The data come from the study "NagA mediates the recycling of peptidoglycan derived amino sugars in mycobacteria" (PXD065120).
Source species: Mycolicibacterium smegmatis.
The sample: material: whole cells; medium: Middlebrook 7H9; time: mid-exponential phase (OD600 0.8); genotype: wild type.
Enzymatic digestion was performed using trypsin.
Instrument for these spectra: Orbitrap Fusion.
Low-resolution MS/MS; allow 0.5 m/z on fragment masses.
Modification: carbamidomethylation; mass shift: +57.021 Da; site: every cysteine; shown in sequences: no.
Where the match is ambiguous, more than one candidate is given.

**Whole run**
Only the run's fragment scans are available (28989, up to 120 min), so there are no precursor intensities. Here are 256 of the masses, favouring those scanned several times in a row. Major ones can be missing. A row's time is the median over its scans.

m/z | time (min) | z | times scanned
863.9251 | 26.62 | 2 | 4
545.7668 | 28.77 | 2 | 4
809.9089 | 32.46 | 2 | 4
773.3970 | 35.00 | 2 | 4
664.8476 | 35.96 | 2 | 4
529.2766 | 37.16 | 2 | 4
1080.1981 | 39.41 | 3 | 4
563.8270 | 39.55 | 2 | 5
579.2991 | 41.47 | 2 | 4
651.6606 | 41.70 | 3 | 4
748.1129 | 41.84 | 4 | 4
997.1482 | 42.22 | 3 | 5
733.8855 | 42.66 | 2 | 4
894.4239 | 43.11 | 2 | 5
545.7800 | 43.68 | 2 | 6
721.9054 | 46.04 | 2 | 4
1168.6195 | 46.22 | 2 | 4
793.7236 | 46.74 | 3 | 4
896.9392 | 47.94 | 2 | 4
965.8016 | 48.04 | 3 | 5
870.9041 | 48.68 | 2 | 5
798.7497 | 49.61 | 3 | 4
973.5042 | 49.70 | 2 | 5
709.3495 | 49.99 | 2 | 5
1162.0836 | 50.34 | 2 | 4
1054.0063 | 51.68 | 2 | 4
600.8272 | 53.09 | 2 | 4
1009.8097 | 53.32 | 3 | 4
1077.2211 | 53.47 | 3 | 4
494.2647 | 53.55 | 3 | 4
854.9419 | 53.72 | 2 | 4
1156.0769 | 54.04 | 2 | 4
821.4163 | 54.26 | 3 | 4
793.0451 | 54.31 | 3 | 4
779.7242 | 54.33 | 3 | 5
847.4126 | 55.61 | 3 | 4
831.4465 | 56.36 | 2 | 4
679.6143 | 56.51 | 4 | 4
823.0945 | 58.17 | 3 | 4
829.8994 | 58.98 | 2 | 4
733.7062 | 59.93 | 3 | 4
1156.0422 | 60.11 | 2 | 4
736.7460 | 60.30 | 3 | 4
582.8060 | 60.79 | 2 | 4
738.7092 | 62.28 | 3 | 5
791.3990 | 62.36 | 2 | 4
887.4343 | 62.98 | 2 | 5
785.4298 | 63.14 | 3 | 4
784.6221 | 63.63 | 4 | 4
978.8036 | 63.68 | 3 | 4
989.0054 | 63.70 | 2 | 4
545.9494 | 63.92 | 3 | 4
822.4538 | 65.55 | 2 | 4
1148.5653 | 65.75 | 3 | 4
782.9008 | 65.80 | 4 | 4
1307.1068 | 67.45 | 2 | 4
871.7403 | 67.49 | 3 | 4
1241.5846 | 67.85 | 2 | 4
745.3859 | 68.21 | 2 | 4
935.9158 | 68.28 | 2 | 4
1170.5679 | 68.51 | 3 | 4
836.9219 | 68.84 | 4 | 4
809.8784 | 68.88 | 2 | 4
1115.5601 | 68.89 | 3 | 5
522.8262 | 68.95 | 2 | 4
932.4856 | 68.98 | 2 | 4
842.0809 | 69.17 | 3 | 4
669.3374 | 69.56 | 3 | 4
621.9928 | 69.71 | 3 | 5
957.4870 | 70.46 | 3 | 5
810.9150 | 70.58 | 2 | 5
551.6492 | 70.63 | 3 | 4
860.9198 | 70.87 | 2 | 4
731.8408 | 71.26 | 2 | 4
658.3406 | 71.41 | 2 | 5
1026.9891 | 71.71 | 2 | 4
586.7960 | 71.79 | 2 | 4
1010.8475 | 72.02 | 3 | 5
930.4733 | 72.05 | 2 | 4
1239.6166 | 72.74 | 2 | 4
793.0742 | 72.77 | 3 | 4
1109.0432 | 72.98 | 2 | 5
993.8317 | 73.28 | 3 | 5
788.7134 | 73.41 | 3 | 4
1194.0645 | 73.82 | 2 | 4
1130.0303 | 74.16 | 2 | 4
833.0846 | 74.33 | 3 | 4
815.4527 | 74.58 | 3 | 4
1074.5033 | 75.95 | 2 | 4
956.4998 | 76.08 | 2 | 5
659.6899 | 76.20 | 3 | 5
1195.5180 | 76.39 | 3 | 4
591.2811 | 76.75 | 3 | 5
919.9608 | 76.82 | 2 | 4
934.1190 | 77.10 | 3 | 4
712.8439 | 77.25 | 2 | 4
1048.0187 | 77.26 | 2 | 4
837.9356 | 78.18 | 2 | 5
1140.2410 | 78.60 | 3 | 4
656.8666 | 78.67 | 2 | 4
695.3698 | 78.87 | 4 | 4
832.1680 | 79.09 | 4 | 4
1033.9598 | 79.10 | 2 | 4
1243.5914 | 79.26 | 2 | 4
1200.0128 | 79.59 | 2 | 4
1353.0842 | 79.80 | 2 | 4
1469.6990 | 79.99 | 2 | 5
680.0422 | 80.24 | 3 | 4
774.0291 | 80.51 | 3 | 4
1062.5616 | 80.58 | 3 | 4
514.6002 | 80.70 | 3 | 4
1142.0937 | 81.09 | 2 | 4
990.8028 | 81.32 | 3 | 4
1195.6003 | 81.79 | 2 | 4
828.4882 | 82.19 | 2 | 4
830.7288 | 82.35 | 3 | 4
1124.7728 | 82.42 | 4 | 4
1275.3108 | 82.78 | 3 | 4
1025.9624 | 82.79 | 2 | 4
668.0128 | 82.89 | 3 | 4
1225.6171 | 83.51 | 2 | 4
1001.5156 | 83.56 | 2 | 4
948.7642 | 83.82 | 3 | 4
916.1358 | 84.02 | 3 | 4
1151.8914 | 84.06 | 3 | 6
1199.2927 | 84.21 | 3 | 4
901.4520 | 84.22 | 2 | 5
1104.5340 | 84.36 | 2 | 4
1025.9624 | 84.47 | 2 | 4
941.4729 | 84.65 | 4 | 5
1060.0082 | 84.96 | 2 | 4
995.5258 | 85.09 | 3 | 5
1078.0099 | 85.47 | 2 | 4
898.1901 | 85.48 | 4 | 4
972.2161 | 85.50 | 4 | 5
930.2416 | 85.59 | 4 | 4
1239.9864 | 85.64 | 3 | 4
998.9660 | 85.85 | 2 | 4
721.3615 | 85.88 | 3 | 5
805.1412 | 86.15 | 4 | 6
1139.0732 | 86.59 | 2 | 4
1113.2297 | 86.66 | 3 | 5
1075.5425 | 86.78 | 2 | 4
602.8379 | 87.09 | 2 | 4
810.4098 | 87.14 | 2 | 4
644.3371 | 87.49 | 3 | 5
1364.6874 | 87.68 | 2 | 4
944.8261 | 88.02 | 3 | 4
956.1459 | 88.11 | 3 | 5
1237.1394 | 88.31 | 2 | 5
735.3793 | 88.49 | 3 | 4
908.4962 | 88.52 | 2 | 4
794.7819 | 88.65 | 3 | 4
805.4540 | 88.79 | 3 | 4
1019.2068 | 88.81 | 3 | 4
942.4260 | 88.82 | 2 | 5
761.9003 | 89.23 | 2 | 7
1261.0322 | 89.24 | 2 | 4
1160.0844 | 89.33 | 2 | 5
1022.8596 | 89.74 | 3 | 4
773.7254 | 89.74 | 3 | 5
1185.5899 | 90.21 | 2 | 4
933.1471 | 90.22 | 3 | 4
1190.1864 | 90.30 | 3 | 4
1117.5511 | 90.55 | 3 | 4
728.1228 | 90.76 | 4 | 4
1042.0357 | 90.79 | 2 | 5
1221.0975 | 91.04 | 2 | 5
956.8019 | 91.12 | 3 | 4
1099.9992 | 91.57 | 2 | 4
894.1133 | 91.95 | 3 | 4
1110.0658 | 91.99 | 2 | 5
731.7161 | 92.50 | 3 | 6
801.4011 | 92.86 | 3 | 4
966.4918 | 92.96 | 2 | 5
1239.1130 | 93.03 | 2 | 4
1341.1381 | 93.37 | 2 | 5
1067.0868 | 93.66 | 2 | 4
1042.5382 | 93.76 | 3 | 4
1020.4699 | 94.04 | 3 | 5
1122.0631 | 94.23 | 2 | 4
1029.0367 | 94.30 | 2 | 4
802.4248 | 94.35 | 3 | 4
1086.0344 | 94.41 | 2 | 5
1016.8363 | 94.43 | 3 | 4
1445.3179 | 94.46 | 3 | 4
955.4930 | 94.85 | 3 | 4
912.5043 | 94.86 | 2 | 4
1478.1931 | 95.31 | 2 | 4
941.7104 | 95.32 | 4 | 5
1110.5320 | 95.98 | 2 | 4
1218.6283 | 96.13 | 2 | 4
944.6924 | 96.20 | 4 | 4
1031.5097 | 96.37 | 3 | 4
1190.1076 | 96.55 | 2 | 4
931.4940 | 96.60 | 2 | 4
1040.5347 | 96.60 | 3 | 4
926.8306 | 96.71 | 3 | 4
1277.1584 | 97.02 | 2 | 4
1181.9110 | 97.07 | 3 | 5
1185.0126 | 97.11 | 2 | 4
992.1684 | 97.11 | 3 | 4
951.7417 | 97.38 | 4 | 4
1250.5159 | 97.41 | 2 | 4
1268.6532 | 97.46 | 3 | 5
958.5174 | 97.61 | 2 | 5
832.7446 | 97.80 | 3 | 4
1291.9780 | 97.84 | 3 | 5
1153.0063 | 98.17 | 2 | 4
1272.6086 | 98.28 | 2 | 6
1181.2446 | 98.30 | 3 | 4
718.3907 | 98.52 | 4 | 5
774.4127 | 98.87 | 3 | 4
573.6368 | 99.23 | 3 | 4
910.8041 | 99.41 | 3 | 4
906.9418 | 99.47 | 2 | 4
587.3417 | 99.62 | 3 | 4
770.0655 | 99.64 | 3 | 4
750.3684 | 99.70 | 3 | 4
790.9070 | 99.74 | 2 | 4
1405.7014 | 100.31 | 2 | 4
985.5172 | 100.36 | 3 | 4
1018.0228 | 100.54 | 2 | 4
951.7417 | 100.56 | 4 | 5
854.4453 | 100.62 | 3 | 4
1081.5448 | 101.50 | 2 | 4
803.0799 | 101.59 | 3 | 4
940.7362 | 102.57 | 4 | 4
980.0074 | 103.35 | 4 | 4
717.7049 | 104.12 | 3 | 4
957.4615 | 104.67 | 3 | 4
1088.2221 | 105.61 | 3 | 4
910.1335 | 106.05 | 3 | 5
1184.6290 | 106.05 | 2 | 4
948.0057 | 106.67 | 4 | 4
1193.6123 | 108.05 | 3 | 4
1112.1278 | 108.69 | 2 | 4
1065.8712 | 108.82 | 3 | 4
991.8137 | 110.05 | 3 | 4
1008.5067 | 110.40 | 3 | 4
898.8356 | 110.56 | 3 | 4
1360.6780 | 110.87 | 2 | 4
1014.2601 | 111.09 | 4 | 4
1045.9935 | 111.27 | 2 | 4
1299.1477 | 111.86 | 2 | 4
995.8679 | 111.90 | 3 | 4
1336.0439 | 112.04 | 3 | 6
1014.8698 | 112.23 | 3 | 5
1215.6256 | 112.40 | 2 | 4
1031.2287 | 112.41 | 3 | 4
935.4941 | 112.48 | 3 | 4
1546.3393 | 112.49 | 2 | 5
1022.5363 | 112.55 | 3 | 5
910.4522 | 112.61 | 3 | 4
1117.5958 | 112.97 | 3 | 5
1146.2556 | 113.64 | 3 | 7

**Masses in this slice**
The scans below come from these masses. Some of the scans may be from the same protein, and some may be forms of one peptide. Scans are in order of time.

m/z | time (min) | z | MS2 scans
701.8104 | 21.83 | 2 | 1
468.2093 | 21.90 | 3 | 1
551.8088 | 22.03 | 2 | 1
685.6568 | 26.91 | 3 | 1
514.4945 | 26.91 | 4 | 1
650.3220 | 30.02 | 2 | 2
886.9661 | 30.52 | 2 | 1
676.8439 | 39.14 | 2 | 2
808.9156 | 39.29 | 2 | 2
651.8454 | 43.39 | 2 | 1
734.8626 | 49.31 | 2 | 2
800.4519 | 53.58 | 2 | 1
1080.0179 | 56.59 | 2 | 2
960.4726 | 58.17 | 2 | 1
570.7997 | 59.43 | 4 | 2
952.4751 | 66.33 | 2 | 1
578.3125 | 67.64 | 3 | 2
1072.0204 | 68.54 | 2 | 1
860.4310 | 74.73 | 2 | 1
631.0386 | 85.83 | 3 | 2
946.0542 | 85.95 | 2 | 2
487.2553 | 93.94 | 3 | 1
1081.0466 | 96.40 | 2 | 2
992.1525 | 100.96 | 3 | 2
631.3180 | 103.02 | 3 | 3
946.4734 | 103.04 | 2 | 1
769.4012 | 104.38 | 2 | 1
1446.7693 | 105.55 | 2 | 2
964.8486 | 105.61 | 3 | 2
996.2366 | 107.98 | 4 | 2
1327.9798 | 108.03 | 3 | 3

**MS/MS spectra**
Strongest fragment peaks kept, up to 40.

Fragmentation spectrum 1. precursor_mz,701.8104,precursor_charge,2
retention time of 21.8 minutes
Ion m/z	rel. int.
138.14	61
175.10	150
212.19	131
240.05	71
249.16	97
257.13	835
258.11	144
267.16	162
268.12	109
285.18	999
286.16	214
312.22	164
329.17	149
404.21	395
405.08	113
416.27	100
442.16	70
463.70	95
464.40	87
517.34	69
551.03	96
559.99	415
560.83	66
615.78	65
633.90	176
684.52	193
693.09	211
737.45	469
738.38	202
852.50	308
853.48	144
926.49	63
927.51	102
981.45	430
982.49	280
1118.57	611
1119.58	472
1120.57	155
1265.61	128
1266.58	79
Peptide: HFHEDGYTSPGR, probability 99%
Ion assignments: y1 175.10, a2 257.13, b2-H2O 267.16, b2 285.18, y3-NH3 312.22, y3 329.17, b3-H2O 404.21, b3-H2O 13C 405.08, y4 416.27, y5 517.34, y10 2+ 559.99, precursor-H2O 2+ 693.09, y7 737.45, y7 13C 738.38, y8 852.50, y8 13C 853.48, y9 981.45, y9 13C 982.49, y10 1118.57, y10 13C 1119.58, y11 1265.61, y11 13C 1266.58

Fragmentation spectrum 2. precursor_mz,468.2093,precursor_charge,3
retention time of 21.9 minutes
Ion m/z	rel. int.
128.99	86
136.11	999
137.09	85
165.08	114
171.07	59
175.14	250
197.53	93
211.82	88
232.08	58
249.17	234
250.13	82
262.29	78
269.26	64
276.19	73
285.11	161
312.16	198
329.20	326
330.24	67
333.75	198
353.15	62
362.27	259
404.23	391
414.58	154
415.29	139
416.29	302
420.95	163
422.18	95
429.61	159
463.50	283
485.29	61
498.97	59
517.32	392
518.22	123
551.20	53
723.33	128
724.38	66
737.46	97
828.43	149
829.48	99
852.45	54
The same neutral mass as scan 1, in a different charge state and at about the same time. Shared peaks include that scan's b2, y1, y3, y4, y5, y7 and y8.
Peptide: HFHEDGYTSPGR, probability 99%
Ion assignments: immonium Y 136.11, y3 2+ 165.08, y1 175.14, b3 2+ 211.82, y2 232.08, b4 2+ 276.19, b2 285.11, y3-NH3 312.16, y3 329.20, b5 2+ 333.75, b6 2+ 362.27, b3-H2O 404.23, y4 416.29, b8-H2O 2+ 485.29, y5 517.32, y5 13C 518.22, b4 551.20, b6 723.33, b6 13C 724.38, y7 737.46, y8 852.45

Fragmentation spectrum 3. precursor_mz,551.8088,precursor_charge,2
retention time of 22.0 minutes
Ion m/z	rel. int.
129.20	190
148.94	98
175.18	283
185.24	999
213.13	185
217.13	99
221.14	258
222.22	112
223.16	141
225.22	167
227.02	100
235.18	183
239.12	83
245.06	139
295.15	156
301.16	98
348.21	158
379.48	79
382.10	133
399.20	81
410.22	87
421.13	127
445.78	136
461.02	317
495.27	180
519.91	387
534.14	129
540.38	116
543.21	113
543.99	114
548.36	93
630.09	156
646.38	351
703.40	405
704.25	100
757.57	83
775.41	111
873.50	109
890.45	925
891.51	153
Peptide: LVDEGKLSNK, probability 99%
Ion assignments: a2 185.24, b2 213.13, y5 2+ 295.15, y3 348.21, y7-H2O 2+ 379.48, y8 2+ 445.78, y9 2+ 495.27, y6 646.38, y7 775.41, y8 890.45, y8 13C 891.51

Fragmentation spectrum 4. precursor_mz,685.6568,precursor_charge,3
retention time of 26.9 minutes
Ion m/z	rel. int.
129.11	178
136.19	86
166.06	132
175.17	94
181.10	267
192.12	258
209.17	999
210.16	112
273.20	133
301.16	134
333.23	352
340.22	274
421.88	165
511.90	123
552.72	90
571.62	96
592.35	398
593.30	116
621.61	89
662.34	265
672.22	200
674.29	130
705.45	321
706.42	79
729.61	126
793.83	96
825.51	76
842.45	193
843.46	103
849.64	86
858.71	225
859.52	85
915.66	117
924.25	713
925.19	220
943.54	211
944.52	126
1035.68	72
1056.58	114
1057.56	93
Peptide: AHMEEDTGKLTHLGSDTGR, probability 99%
Ion assignments: y1 175.17, a2 181.10, b2 209.17, y3 333.23, b3 340.22, y8 2+ 421.88, y6 592.35, y6 13C 593.30, y12 2+ 621.61, y18 3+ 662.34, y13 2+ 672.22, y7 705.45, y7 13C 706.42, y14 2+ 729.61, y15 2+ 793.83, y8-NH3 825.51, y8 842.45, y8 13C 843.46, y16-H2O 2+ 849.64, y16 2+ 858.71, y17 2+ 924.25, y9 943.54, y9 13C 944.52, y10 1056.58, y10 13C 1057.56

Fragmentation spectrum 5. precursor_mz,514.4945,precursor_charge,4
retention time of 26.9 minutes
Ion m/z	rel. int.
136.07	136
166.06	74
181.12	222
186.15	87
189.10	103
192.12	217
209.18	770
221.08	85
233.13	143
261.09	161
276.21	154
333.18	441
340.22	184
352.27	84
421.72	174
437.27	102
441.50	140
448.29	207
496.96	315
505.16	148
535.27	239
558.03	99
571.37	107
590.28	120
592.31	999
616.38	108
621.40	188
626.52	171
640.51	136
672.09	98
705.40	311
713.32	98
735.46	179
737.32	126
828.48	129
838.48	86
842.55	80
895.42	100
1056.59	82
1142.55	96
Same neutral mass as scan 4, in a different charge state and at about the same time. The peaks in common include scan 4's y3, y6, y7, y8, y8 2+, y10, y12 2+ and y13 2+.
Peptide: AHMEEDTGKLTHLGSDTGR, probability 99%
Ion assignments: a2 181.12, b2 209.18, y3 333.18, b3 340.22, y8 2+ 421.72, y4 448.29, y5 535.27, y6 592.31, y17 3+ 616.38, y12 2+ 621.40, y13 2+ 672.09, y7 705.40, b6 713.32, y8 842.55, y10 1056.59

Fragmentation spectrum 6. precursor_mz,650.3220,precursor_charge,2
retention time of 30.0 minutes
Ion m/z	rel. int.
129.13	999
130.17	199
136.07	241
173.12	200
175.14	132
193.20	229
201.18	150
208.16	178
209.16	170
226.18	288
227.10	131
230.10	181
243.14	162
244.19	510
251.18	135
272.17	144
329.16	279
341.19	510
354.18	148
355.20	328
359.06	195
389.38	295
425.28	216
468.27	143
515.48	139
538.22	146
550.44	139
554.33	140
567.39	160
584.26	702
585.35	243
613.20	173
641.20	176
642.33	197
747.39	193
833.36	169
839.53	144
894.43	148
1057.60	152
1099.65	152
Peptide: KNYFYPDQPK, probability 99%
Ion assignments: y1-H2O 129.13, immonium Y 136.07, b2-NH3 or y2-H2O 226.18, b2 243.14, y2 244.19, y3-H2O 354.18, y3-NH3 355.20, b3-NH3 389.38, y5 584.26, y5 13C 585.35, precursor-H2O 2+ 641.20, y6 747.39, y7 894.43, y8 1057.60

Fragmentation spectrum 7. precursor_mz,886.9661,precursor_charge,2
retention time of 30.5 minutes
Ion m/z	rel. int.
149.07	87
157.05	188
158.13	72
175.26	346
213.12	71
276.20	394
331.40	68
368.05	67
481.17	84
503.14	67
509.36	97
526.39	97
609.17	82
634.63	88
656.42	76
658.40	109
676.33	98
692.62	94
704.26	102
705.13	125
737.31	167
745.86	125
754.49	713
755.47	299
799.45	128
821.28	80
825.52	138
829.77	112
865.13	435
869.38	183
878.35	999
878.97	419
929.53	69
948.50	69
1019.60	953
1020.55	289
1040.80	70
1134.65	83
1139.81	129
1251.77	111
Peptide: RQAAVLDAGGTVTQETR, probability 99%
Ion assignments: y1 175.26, y2 276.20, b5-NH3 509.36, b5 526.39, b7 754.49, b7 13C 755.47, b8 825.52, precursor-H2O 2+ 878.35, y9 948.50, y10 1019.60, y10 13C 1020.55, b11 1040.80, y11 1134.65, b12 1139.81

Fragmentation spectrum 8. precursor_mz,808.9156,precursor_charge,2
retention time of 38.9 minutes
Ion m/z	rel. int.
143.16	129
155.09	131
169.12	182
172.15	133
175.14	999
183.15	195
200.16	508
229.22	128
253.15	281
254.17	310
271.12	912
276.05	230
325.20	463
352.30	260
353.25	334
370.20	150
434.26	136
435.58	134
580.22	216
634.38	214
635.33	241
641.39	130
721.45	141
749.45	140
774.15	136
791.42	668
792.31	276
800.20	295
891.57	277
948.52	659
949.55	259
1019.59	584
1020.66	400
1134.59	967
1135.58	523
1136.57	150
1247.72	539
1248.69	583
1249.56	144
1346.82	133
Relative to scan 7, the neutral mass is about 156.10 Da lighter. Shared peaks include that scan's y1, y9, y10 and y11. Shifted by that mass: that scan's b5 to 370.20 (b4 here).
Peptide: QAAVLDAGGTVTQETR, probability 99%
Ion assignments: a2 172.15, y1 175.14, b2-NH3 183.15, b2 200.16, b3-H2O 253.15, b3-NH3 254.17, b3 271.12, b4-H2O 352.30, b4-NH3 353.25, b4 370.20, b6-H2O 580.22, y5 634.38, a7 641.39, precursor-H2O 2+ 800.20, y8 891.57, y9 948.52, y9 13C 949.55, y10 1019.59, y10 13C 1020.66, y11 1134.59, y11 13C 1135.58, y12 1247.72, y13 1346.82

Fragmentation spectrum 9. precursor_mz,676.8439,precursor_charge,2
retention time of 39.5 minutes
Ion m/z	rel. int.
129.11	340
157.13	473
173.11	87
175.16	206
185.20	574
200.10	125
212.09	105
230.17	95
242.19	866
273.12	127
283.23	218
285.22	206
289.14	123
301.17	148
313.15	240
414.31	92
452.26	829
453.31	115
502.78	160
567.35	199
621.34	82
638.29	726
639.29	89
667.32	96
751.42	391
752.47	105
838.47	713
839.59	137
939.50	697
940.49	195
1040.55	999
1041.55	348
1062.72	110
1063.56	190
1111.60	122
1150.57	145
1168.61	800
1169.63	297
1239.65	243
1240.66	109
Peptide: IAGATTSLADYNR, probability 99%
Ion assignments: a2 157.13, y1 175.16, b2 185.20, b3 242.19, a4 285.22, y2 289.14, b4 313.15, b5 414.31, y3 452.26, y3 13C 453.31, y4 567.35, y5-NH3 621.34, y5 638.29, y5 13C 639.29, y6 751.42, y6 13C 752.47, y7 838.47, y7 13C 839.59, y8 939.50, y8 13C 940.49, y9 1040.55, y9 13C 1041.55, y10 1111.60, y11-H2O or a12 1150.57, y11 1168.61, y11 13C 1169.63, y12 1239.65, y12 13C 1240.66

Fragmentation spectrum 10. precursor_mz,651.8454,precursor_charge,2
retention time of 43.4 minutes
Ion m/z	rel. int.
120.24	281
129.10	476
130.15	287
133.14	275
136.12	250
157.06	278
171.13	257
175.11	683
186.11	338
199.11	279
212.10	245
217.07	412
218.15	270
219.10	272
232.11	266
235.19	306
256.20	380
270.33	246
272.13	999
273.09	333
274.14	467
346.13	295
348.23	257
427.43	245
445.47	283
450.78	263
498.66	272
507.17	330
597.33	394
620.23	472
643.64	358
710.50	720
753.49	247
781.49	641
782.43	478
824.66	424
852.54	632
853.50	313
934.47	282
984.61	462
Peptide: VRELVLAACGQS, probability 99%
Ion assignments: b2 256.20, y3-NH3 274.14, b5 597.33, b6 710.50, a7 753.49, b7 781.49, b8 852.54, b8 13C 853.50

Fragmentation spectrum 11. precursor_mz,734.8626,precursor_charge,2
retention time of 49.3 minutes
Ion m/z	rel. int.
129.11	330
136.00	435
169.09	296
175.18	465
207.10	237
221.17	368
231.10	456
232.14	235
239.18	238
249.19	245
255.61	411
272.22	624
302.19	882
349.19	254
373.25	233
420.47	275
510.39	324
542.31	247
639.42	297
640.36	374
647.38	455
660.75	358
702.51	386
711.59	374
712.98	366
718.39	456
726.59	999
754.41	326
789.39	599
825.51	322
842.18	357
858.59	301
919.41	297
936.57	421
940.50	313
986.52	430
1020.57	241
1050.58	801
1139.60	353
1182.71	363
Peptide: FTAVNFAAGSEQAR, probability 99%
Ion assignments: y1 175.18, a2 221.17, b2-H2O 231.10, b2 249.19, b3-H2O 302.19, y6 647.38, y7 718.39, y8 789.39, y9-NH3 919.41, y9 936.57, y10 1050.58

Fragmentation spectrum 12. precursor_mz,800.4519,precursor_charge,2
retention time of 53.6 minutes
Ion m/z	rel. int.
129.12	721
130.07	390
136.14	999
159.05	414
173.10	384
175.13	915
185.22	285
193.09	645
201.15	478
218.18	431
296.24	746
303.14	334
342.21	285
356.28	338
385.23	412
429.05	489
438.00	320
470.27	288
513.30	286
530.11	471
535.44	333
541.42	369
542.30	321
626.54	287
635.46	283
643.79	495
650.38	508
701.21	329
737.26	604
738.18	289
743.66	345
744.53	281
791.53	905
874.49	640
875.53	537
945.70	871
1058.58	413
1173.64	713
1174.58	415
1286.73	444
Peptide: LSIIDIAHSHQPLR, probability 99%
Ion assignments: a2 173.10, y1 175.13, b2 201.15, b3-H2O 296.24, y3 385.23, y7 2+ 438.00, y4 513.30, y9 2+ 530.11, y11 2+ 643.79, y5 650.38, precursor-H2O 2+ 791.53, y7 874.49, y8 945.70, y9 1058.58, y10 1173.64, y10 13C 1174.58, y11 1286.73

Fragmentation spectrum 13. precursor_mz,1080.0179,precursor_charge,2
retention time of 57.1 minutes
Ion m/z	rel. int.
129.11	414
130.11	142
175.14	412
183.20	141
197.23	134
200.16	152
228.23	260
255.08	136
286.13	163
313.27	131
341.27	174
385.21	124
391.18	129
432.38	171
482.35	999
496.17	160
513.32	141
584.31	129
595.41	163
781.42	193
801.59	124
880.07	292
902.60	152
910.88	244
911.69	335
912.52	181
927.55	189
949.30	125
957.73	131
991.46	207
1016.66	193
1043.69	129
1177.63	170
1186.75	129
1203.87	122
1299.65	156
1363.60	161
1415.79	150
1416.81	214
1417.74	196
Peptide: QVVEGVLAGEGEPEQVM[+15.9949]TDR, probability 90%
Ion assignments: y1 175.14, a2 200.16, b2 228.23, y3 391.18, b5-NH3 496.17, b5 513.32, a6 584.31, b6-NH3 595.41, y8 991.46, y10 1177.63, y12 1363.60

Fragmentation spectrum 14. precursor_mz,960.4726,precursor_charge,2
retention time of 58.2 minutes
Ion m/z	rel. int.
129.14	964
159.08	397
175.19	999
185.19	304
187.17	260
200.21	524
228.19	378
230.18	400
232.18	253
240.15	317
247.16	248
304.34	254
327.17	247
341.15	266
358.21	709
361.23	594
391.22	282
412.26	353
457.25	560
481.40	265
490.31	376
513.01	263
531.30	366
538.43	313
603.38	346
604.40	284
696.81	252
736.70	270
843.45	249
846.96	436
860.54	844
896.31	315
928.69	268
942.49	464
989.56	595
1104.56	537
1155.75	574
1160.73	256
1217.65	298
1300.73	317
Peptide: TGAQVVM[+15.9949]LDEPTSAISER, probability 99%
Ion assignments: b2 159.08, y1 175.19, b3 230.18, y2 304.34, b4-NH3 341.15, b4 358.21, y3 391.22, b5 457.25, b6-H2O 538.43, y8-NH3 843.45, y8 860.54, y9 989.56, y10 1104.56, y11 1217.65

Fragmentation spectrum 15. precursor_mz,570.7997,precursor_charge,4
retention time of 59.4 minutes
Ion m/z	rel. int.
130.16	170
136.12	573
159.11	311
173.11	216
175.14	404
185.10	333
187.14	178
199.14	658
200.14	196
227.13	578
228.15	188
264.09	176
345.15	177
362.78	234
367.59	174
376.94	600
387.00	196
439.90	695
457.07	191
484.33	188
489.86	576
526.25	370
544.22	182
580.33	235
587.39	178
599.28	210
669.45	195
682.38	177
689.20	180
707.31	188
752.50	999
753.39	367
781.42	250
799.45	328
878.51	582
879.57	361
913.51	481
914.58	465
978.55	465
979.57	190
Peptide: AVQHYTVLQYVPEPETLHR, probability 90%
Ion assignments: immonium Y 136.12, y1 175.14, y6 2+ 376.94, b8 2+ or y11 3+ 457.07, y8 2+ 489.86, y4 526.25, b5 599.28, b6-H2O 682.38, y6 752.50, y6 13C 753.39, b7-H2O 781.42, b7 799.45, y8 978.55, y8 13C 979.57

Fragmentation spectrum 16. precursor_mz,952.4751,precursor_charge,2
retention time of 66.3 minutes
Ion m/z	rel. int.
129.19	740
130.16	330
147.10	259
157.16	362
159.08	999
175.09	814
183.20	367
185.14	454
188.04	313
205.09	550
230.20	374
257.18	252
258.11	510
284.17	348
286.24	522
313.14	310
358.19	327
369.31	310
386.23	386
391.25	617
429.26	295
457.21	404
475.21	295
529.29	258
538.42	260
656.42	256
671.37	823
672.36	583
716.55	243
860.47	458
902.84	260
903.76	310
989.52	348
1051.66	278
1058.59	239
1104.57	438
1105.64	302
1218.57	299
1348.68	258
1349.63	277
Compared with scan 14, this peptide measures about 16.00 Da lighter. The peaks in common include scan 14's b3, b4, b5, y1, y3, y8, y9 and y10.
Peptide: TGAQVVMLDEPTSAISER, probability 99%
Ion assignments: y1-H2O 157.16, b2 159.08, y1 175.09, b3 230.20, b4 358.19, y3 391.25, a5 429.26, b5 457.21, b6-H2O 538.42, y8 860.47, y9 989.52, y10 1104.57, y10 13C 1105.64, y12 1348.68

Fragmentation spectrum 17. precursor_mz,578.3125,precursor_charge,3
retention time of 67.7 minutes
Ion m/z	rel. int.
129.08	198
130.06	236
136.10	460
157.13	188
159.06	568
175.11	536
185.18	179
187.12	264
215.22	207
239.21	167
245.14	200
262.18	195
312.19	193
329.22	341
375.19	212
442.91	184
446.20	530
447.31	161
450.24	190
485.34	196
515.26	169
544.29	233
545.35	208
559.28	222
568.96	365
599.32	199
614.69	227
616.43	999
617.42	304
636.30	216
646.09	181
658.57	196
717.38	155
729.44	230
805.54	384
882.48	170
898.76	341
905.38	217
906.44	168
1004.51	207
Peptide: LTYSHSTDVLGIALSR, probability 99%
Ion assignments: immonium Y 136.10, y1-H2O 157.13, y1 175.11, a2 187.12, b2 215.22, y2-NH3 245.14, y2 262.18, y3 375.19, y4 446.20, y4 13C 447.31, y5 or b10 2+ 559.28, y6-NH3 599.32, y6 616.43, y6 13C 617.42, y7 729.44, b8 905.38, b9 1004.51

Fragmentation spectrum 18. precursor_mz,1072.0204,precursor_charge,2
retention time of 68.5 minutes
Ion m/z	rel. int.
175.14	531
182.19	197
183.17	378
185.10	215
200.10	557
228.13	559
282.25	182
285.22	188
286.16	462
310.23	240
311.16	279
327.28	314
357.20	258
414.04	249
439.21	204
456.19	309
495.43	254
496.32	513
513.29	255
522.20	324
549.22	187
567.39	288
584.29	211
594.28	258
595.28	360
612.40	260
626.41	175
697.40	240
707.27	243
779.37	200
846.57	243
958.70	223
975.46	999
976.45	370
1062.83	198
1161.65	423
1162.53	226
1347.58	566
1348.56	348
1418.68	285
Compared with scan 13, the neutral mass is about 15.99 Da lighter. Recurring here: that scan's b2, b5 and y1. Shifted by that mass: that scan's y8 to 975.46, y10 to 1161.65, y12 to 1347.58.
Peptide: QVVEGVLAGEGEPEQVMTDR, probability 99%
Ion assignments: y1 175.14, a2 200.10, b2 228.13, b3-NH3 310.23, b3 327.28, b4-NH3 439.21, b4 456.19, b5-NH3 496.32, b5 513.29, y4 522.20, a6 584.29, b6-H2O 594.28, b6-NH3 595.28, b6 612.40, a7 697.40, b8-NH3 779.37, y18 2+ 958.70, y8 975.46, y8 13C 976.45, precursor-H2O 2+ 1062.83, y10 1161.65, y10 13C 1162.53, y12 1347.58, y12 13C 1348.56, y13 1418.68

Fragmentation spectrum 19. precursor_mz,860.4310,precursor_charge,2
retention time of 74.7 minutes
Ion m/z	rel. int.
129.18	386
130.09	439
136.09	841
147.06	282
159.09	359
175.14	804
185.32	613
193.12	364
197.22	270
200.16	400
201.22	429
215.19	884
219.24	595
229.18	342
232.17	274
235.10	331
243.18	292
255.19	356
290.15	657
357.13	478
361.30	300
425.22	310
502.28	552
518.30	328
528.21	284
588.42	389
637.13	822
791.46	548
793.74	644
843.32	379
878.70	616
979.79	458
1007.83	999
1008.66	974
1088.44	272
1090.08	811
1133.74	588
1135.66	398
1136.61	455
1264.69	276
Peptide: DLQVEGASEPVSFSVR, probability 99%
Ion assignments: y1 175.14, a2 201.22, b2 229.18, b3 357.13, y3 361.30, y7 791.46, y9 1007.83, y11 1135.66, y12 1264.69

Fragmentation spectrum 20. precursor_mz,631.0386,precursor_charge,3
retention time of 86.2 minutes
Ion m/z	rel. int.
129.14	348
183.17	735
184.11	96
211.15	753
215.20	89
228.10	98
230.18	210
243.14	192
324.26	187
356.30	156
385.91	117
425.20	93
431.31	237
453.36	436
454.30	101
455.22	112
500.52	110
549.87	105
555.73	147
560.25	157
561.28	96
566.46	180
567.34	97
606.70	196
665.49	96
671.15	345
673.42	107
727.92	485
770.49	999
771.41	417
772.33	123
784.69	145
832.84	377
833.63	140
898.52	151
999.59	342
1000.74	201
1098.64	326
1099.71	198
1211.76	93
Peptide: AGVPLIEIVTKPIEGAGAR, probability 99%
Ion assignments: b2 129.14, b3 228.10, y4-H2O 356.30, y8 2+ 385.91, y5 431.31, y10 2+ 500.52, y11 2+ 549.87, y16 3+ 555.73, y6 560.25, y12 2+ 606.70, y13 2+ 671.15, y7 673.42, y8 770.49, y8 13C 771.41, y16 2+ 832.84, y9 898.52, y10 999.59, y10 13C 1000.74, y11 1098.64, y11 13C 1099.71, y12 1211.76

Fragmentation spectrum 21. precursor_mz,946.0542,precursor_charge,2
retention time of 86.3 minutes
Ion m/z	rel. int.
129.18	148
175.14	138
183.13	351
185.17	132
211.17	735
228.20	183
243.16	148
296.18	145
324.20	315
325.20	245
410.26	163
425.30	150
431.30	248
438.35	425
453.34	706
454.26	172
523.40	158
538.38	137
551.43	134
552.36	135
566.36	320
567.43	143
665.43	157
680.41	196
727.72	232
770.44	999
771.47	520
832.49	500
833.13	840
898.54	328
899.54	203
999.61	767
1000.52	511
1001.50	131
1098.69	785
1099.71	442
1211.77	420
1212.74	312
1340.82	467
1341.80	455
The same neutral mass as scan 20, at another charge and at about the same time. Shared peaks include that scan's b3, y5, y8, y9, y10, y11, y12 and y16 2+.
Peptide: AGVPLIEIVTKPIEGAGAR, probability 99%
Ion assignments: b2 129.18, y1 175.14, b3 228.20, b4 325.20, a5 410.26, y5 431.30, b5 438.35, a6 523.40, b6 551.43, b7 680.41, y14 2+ 727.72, y8 770.44, y8 13C 771.47, y16 2+ 832.49, y9 898.54, y9 13C 899.54, y10 999.61, y10 13C 1000.52, y11 1098.69, y11 13C 1099.71, y12 1211.77, y12 13C 1212.74, y13 1340.82, y13 13C 1341.80

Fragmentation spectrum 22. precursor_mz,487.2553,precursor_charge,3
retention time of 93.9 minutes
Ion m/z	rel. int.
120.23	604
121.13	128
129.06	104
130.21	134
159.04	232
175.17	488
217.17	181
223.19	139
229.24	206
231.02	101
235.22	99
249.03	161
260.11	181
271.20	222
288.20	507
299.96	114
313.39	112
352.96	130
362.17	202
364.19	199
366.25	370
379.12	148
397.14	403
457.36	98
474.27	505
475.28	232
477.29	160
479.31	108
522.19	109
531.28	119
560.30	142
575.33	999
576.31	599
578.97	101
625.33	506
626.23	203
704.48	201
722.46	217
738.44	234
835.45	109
Peptide: MQHIDLFTWLR, probability 99%
Ion assignments: immonium F 120.23, immonium W 159.04, y1 175.17, b2 260.11, y2-NH3 271.20, y2 288.20, b5 2+ 313.39, y5 2+ 362.17, b3-H2O 379.12, b3 397.14, y3 474.27, y4 575.33, b5 625.33, b5 13C 626.23, y5 722.46, b6 738.44, y6 835.45

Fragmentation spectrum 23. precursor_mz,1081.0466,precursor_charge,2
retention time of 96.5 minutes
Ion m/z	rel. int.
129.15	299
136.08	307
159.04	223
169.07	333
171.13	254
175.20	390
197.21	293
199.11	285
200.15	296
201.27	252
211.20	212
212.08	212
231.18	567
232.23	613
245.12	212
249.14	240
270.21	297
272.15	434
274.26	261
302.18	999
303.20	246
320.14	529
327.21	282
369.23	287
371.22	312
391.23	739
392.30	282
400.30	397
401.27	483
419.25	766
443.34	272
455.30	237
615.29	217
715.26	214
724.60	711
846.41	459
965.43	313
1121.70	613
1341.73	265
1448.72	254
Peptide: WIPLLNGNGDDPHVVDMIR, probability 35%
Ion assignments: y1 175.20, y2-H2O 270.21, a2 272.15, a3 369.23, y3-H2O 401.27, y3 419.25, y5-H2O 615.29, y6-NH3 or b13 2+ 715.26, b9 965.43

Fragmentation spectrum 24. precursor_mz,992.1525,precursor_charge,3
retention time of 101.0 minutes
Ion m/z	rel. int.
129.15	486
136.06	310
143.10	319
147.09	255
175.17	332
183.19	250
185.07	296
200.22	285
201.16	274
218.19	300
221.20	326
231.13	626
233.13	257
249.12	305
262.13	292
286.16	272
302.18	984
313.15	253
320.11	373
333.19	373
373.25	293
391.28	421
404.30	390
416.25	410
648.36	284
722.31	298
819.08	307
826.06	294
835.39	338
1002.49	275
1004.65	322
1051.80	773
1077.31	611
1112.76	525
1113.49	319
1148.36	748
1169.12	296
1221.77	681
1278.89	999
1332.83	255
Peptide: FTAVNFAAGSEQARYDEITAALEDSVAK, probability 90%
Ion assignments: y1-H2O 129.15, immonium Y 136.06, y1 147.09, y2-H2O 200.22, y2 218.19, a2 221.20, b2-H2O 231.13, b2 249.12, b3-H2O 302.18, b3 320.11, y4 404.30, y6 648.36, y10 1004.65, y20 2+ 1077.31, y21 2+ 1112.76, y22 2+ 1148.36, y23 2+ 1221.77, y24 2+ 1278.89

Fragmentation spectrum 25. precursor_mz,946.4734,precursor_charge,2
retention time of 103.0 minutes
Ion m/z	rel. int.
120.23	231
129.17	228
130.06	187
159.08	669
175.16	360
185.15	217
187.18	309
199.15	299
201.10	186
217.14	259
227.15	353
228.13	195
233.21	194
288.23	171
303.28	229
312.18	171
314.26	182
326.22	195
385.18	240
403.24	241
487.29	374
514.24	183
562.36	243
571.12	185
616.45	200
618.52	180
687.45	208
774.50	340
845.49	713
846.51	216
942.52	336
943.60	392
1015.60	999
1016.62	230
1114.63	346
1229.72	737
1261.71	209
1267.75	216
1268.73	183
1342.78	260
Peptide: EGFSEIDVAVASAEAIGAR, probability 99%
Ion assignments: immonium F 120.23, a2 159.08, y1 175.16, b2 187.18, y3 303.28, b4-H2O 403.24, y5 487.29, y6 616.45, y7 687.45, y8 774.50, y9 845.49, y9 13C 846.51, y11 1015.60, y11 13C 1016.62, y12 1114.63, y13 1229.72, y14 1342.78

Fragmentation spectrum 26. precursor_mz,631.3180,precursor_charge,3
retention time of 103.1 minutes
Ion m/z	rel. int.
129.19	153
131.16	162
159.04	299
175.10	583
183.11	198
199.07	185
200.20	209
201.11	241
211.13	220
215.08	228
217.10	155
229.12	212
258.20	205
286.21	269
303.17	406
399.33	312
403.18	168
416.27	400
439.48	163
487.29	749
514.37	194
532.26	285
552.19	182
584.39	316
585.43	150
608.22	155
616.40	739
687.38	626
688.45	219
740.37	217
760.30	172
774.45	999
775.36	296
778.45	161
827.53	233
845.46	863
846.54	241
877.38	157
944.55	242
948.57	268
The same neutral mass as scan 25, at another charge and at about the same time. Recurring here: scan 25's y1, y3, y5, y6, y7, y8 and y9.
Peptide: EGFSEIDVAVASAEAIGAR, probability 99%
Ion assignments: a2 159.04, y1 175.10, b4 2+ 211.13, y2-NH3 229.12, y3-NH3 286.21, y3 303.17, b4-H2O 403.18, y4 416.27, y5 487.29, b5-H2O 532.26, y6 616.40, y7 687.38, y7 13C 688.45, b7-H2O 760.30, y8 774.45, y8 13C 775.36, b7 778.45, y9 845.46, y9 13C 846.54, b8 877.38, y10 944.55, b9 948.57

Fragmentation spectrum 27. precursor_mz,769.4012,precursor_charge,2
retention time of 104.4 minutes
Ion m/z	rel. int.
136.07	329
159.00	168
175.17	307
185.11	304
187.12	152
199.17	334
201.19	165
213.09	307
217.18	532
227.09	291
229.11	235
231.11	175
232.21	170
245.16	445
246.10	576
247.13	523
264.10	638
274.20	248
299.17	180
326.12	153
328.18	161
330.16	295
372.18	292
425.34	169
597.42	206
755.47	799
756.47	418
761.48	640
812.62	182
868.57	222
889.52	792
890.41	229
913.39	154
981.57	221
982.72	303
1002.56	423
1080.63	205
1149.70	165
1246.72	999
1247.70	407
Peptide: QYPFLGAPFWVGR, probability 99%
Ion assignments: immonium Y 136.07, immonium W 159.00, y1 175.17, y2 232.21, a2 264.10, b2-H2O 274.20, b3-NH3 372.18, y6 761.48, y8 889.52, y8 13C 890.41, y9 1002.56, y10 1149.70, y11 1246.72, y11 13C 1247.70

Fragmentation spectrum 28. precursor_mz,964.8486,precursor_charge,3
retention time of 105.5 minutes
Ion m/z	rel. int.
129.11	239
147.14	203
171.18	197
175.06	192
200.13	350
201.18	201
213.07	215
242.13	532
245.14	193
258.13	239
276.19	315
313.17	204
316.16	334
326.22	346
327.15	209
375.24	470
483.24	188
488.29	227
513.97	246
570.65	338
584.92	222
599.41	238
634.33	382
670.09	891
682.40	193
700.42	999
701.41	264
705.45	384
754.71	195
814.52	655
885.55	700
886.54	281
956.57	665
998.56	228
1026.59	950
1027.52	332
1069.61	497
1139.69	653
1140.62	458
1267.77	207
Peptide: GLALVRDDSVIQAAVDEALAANPDIVEK, probability 99%
Ion assignments: y1-H2O 129.11, y1 147.14, b2 171.18, b3 242.13, y4 2+ 245.14, y2-H2O 258.13, y2 276.19, y3 375.24, y4 488.29, b10 2+ 513.97, b12 2+ 634.33, b13 2+ 670.09, y6-H2O 682.40, y6 700.42, y6 13C 701.41, b14 2+ 705.45, b15 2+ 754.71, y7 814.52, y8 885.55, y8 13C 886.54, y9 956.57, a10 998.56, b10 1026.59, b10 13C 1027.52, y10 1069.61, b11 1139.69, y11 1140.62, b12 1267.77

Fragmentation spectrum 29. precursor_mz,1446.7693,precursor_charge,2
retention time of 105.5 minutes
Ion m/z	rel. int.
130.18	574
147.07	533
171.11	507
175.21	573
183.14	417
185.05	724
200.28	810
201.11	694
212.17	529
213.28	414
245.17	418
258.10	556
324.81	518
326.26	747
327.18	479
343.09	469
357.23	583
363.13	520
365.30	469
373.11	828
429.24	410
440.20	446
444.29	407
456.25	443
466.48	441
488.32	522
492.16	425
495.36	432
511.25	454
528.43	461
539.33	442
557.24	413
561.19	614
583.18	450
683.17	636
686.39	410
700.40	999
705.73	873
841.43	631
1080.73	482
Same neutral mass as scan 28, at another charge and at about the same time. Recurring here: scan 28's b2, y1, y4 and y6.
Peptide: GLALVRDDSVIQAAVDEALAANPDIVEK, probability 60%
Ion assignments: y1 147.07, b2 171.11, y4 488.32, y6 700.40

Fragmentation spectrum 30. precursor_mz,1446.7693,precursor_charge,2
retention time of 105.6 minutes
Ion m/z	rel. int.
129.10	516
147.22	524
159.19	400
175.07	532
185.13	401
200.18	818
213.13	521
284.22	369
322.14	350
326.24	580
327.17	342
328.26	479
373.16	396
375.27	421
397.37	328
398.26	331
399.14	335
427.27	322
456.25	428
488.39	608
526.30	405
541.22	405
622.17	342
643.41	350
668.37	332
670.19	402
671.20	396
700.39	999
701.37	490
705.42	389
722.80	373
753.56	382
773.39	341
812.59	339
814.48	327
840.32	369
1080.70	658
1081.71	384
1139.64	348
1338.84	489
The same neutral mass as scan 28, in a different charge state and at about the same time. The peaks in common include scan 28's b11, b14 2+, y1, y3, y4, y6 and y7.
Peptide: GLALVRDDSVIQAAVDEALAANPDIVEK, probability 90%
Ion assignments: y1-H2O 129.10, y1 147.22, y3 375.27, y4 488.39, y6 700.39, y6 13C 701.37, b14 2+ 705.42, y7 814.48, b11 1139.64, b13 1338.84

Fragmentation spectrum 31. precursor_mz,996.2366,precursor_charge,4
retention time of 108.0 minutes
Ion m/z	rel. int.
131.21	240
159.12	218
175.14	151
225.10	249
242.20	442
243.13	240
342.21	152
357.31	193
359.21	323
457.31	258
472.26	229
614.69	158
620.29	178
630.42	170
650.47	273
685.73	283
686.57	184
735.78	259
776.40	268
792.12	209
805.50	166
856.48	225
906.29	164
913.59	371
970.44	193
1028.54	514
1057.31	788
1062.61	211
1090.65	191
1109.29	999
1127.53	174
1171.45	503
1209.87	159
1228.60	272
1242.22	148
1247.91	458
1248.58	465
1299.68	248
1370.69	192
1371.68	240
Peptide: IQDDWGVSDEVMRDLVNAGAVELVAATVDHGVSSEAAR, probability 99%
Ion assignments: immonium W 159.12, y1 175.14, b2-NH3 225.10, b2 242.20, b3 357.31, y9 2+ 457.31, b4 472.26, y6 620.29, a5 630.42, y13 2+ 650.47, y8 776.40, y16 2+ 792.12, y17 2+ 856.48, y18 2+ 906.29, y9 913.59, y20 2+ 970.44, y10 1028.54, y31 3+ 1057.31, y22 2+ 1062.61, y33 3+ 1109.29, y11 or b10-H2O 1127.53, y12 1228.60, y36 3+ 1247.91, b23-H2O 2+ or b23-NH3 2+ 1248.58, y13 1299.68, y14 1370.69

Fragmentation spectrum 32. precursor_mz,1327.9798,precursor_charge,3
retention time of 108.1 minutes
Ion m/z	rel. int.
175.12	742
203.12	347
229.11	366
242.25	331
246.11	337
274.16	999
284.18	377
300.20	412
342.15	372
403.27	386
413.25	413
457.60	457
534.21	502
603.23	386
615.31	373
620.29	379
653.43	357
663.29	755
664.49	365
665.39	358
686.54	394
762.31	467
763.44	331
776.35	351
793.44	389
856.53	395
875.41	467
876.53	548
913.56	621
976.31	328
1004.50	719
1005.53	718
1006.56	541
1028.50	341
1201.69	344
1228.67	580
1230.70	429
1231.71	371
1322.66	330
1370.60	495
The same neutral mass as scan 31, at another charge and at about the same time. The peaks in common include scan 31's y1, y6, y8, y9, y10, y12, y14 and y17 2+.
Peptide: IQDDWGVSDEVMRDLVNAGAVELVAATVDHGVSSEAAR, probability 90%
Ion assignments: y1 175.12, b2 242.25, y2 246.11, y6 620.29, y8 776.35, y17 2+ 856.53, y9 913.56, y10 1028.50, y12 1228.67, y14 1370.60

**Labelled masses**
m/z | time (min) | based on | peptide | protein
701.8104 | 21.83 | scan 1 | HFHEDGYTSPGR | gatB
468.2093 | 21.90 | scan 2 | HFHEDGYTSPGR | gatB
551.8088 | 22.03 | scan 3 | LVDEGKLSNK | gatB
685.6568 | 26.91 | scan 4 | AHMEEDTGKLTHLGSDTGR | gatB
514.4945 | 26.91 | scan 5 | AHMEEDTGKLTHLGSDTGR | gatB
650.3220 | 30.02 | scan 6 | KNYFYPDQPK | gatB
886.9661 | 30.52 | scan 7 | RQAAVLDAGGTVTQETR | gatB
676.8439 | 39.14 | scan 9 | IAGATTSLADYNR | gatB
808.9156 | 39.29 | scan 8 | QAAVLDAGGTVTQETR | gatB
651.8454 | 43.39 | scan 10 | VRELVLAACGQS | gatB
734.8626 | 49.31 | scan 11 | FTAVNFAAGSEQAR | asnB
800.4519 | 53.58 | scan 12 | LSIIDIAHSHQPLR | asnB
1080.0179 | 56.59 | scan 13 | QVVEGVLAGEGEPEQVM[+15.9949]TDR | gatB
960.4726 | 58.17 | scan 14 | TGAQVVM[+15.9949]LDEPTSAISER | Ribose transport ATP-binding protein RbsA (A0QYB7)
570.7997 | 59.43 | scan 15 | AVQHYTVLQYVPEPETLHR | asnB
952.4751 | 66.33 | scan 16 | TGAQVVMLDEPTSAISER | Ribose transport ATP-binding protein RbsA (A0QYB7)
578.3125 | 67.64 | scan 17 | LTYSHSTDVLGIALSR | Beta-lactamase (A0QWR8)
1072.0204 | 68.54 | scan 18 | QVVEGVLAGEGEPEQVMTDR | gatB
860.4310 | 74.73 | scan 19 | DLQVEGASEPVSFSVR | Ribose transport ATP-binding protein RbsA (A0QYB7)
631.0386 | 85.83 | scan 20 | AGVPLIEIVTKPIEGAGAR | gatB
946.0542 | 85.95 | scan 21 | AGVPLIEIVTKPIEGAGAR | gatB
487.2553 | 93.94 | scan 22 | MQHIDLFTWLR | asnB
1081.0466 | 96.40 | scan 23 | WIPLLNGNGDDPHVVDMIR (only a guess) | Amino acid aldolase or racemase-like protein (D-serine dehydratase) (I7G3L7), if the peptide is right
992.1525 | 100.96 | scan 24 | FTAVNFAAGSEQARYDEITAALEDSVAK | asnB
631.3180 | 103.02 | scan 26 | EGFSEIDVAVASAEAIGAR | asnB
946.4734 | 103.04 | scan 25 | EGFSEIDVAVASAEAIGAR | asnB
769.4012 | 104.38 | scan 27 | QYPFLGAPFWVGR | Beta-lactamase (A0QWR8)
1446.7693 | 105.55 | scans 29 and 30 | GLALVRDDSVIQAAVDEALAANPDIVEK | gatB
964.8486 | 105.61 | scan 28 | GLALVRDDSVIQAAVDEALAANPDIVEK | gatB
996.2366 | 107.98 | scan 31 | IQDDWGVSDEVMRDLVNAGAVELVAATVDHGVSSEAAR | gatB
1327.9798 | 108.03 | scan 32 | IQDDWGVSDEVMRDLVNAGAVELVAATVDHGVSSEAAR | gatB

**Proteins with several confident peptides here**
- Scans 1, 2, 3, 4, 5, 6, 7, 8, 9, 10, 13, 18, 20, 21, 28, 30, 31 and 32: 12 peptides of Aspartyl/glutamyl-tRNA(Asn/Gln) amidotransferase subunit B (gatB, A0QUX1). These scans cover residues 95-104, 138-188, 260-288, 332-369, 403-412, 416-463 and 492-503 of its 503 residues. Scan 29 may belong here too.
- Scans 11, 12, 15, 22, 24, 25 and 26: 6 peptides of asparagine synthase (glutamine-hydrolyzing) (asnB, A0R058). These scans cover residues 68-81, 204-222, 251-278, 320-338 and 495-505 of its 658 residues.
- Scans 14, 16 and 19: 2 peptides of Ribose transport ATP-binding protein RbsA (MSMEG_3602, A0QYB7). These scans cover residues 159-176 and 263-278 of its 512 residues.
- Scans 17 and 27: 2 peptides of Beta-lactamase (MSMEG_3040, A0QWR8). These scans cover residues 169-184 and 298-310 of its 400 residues.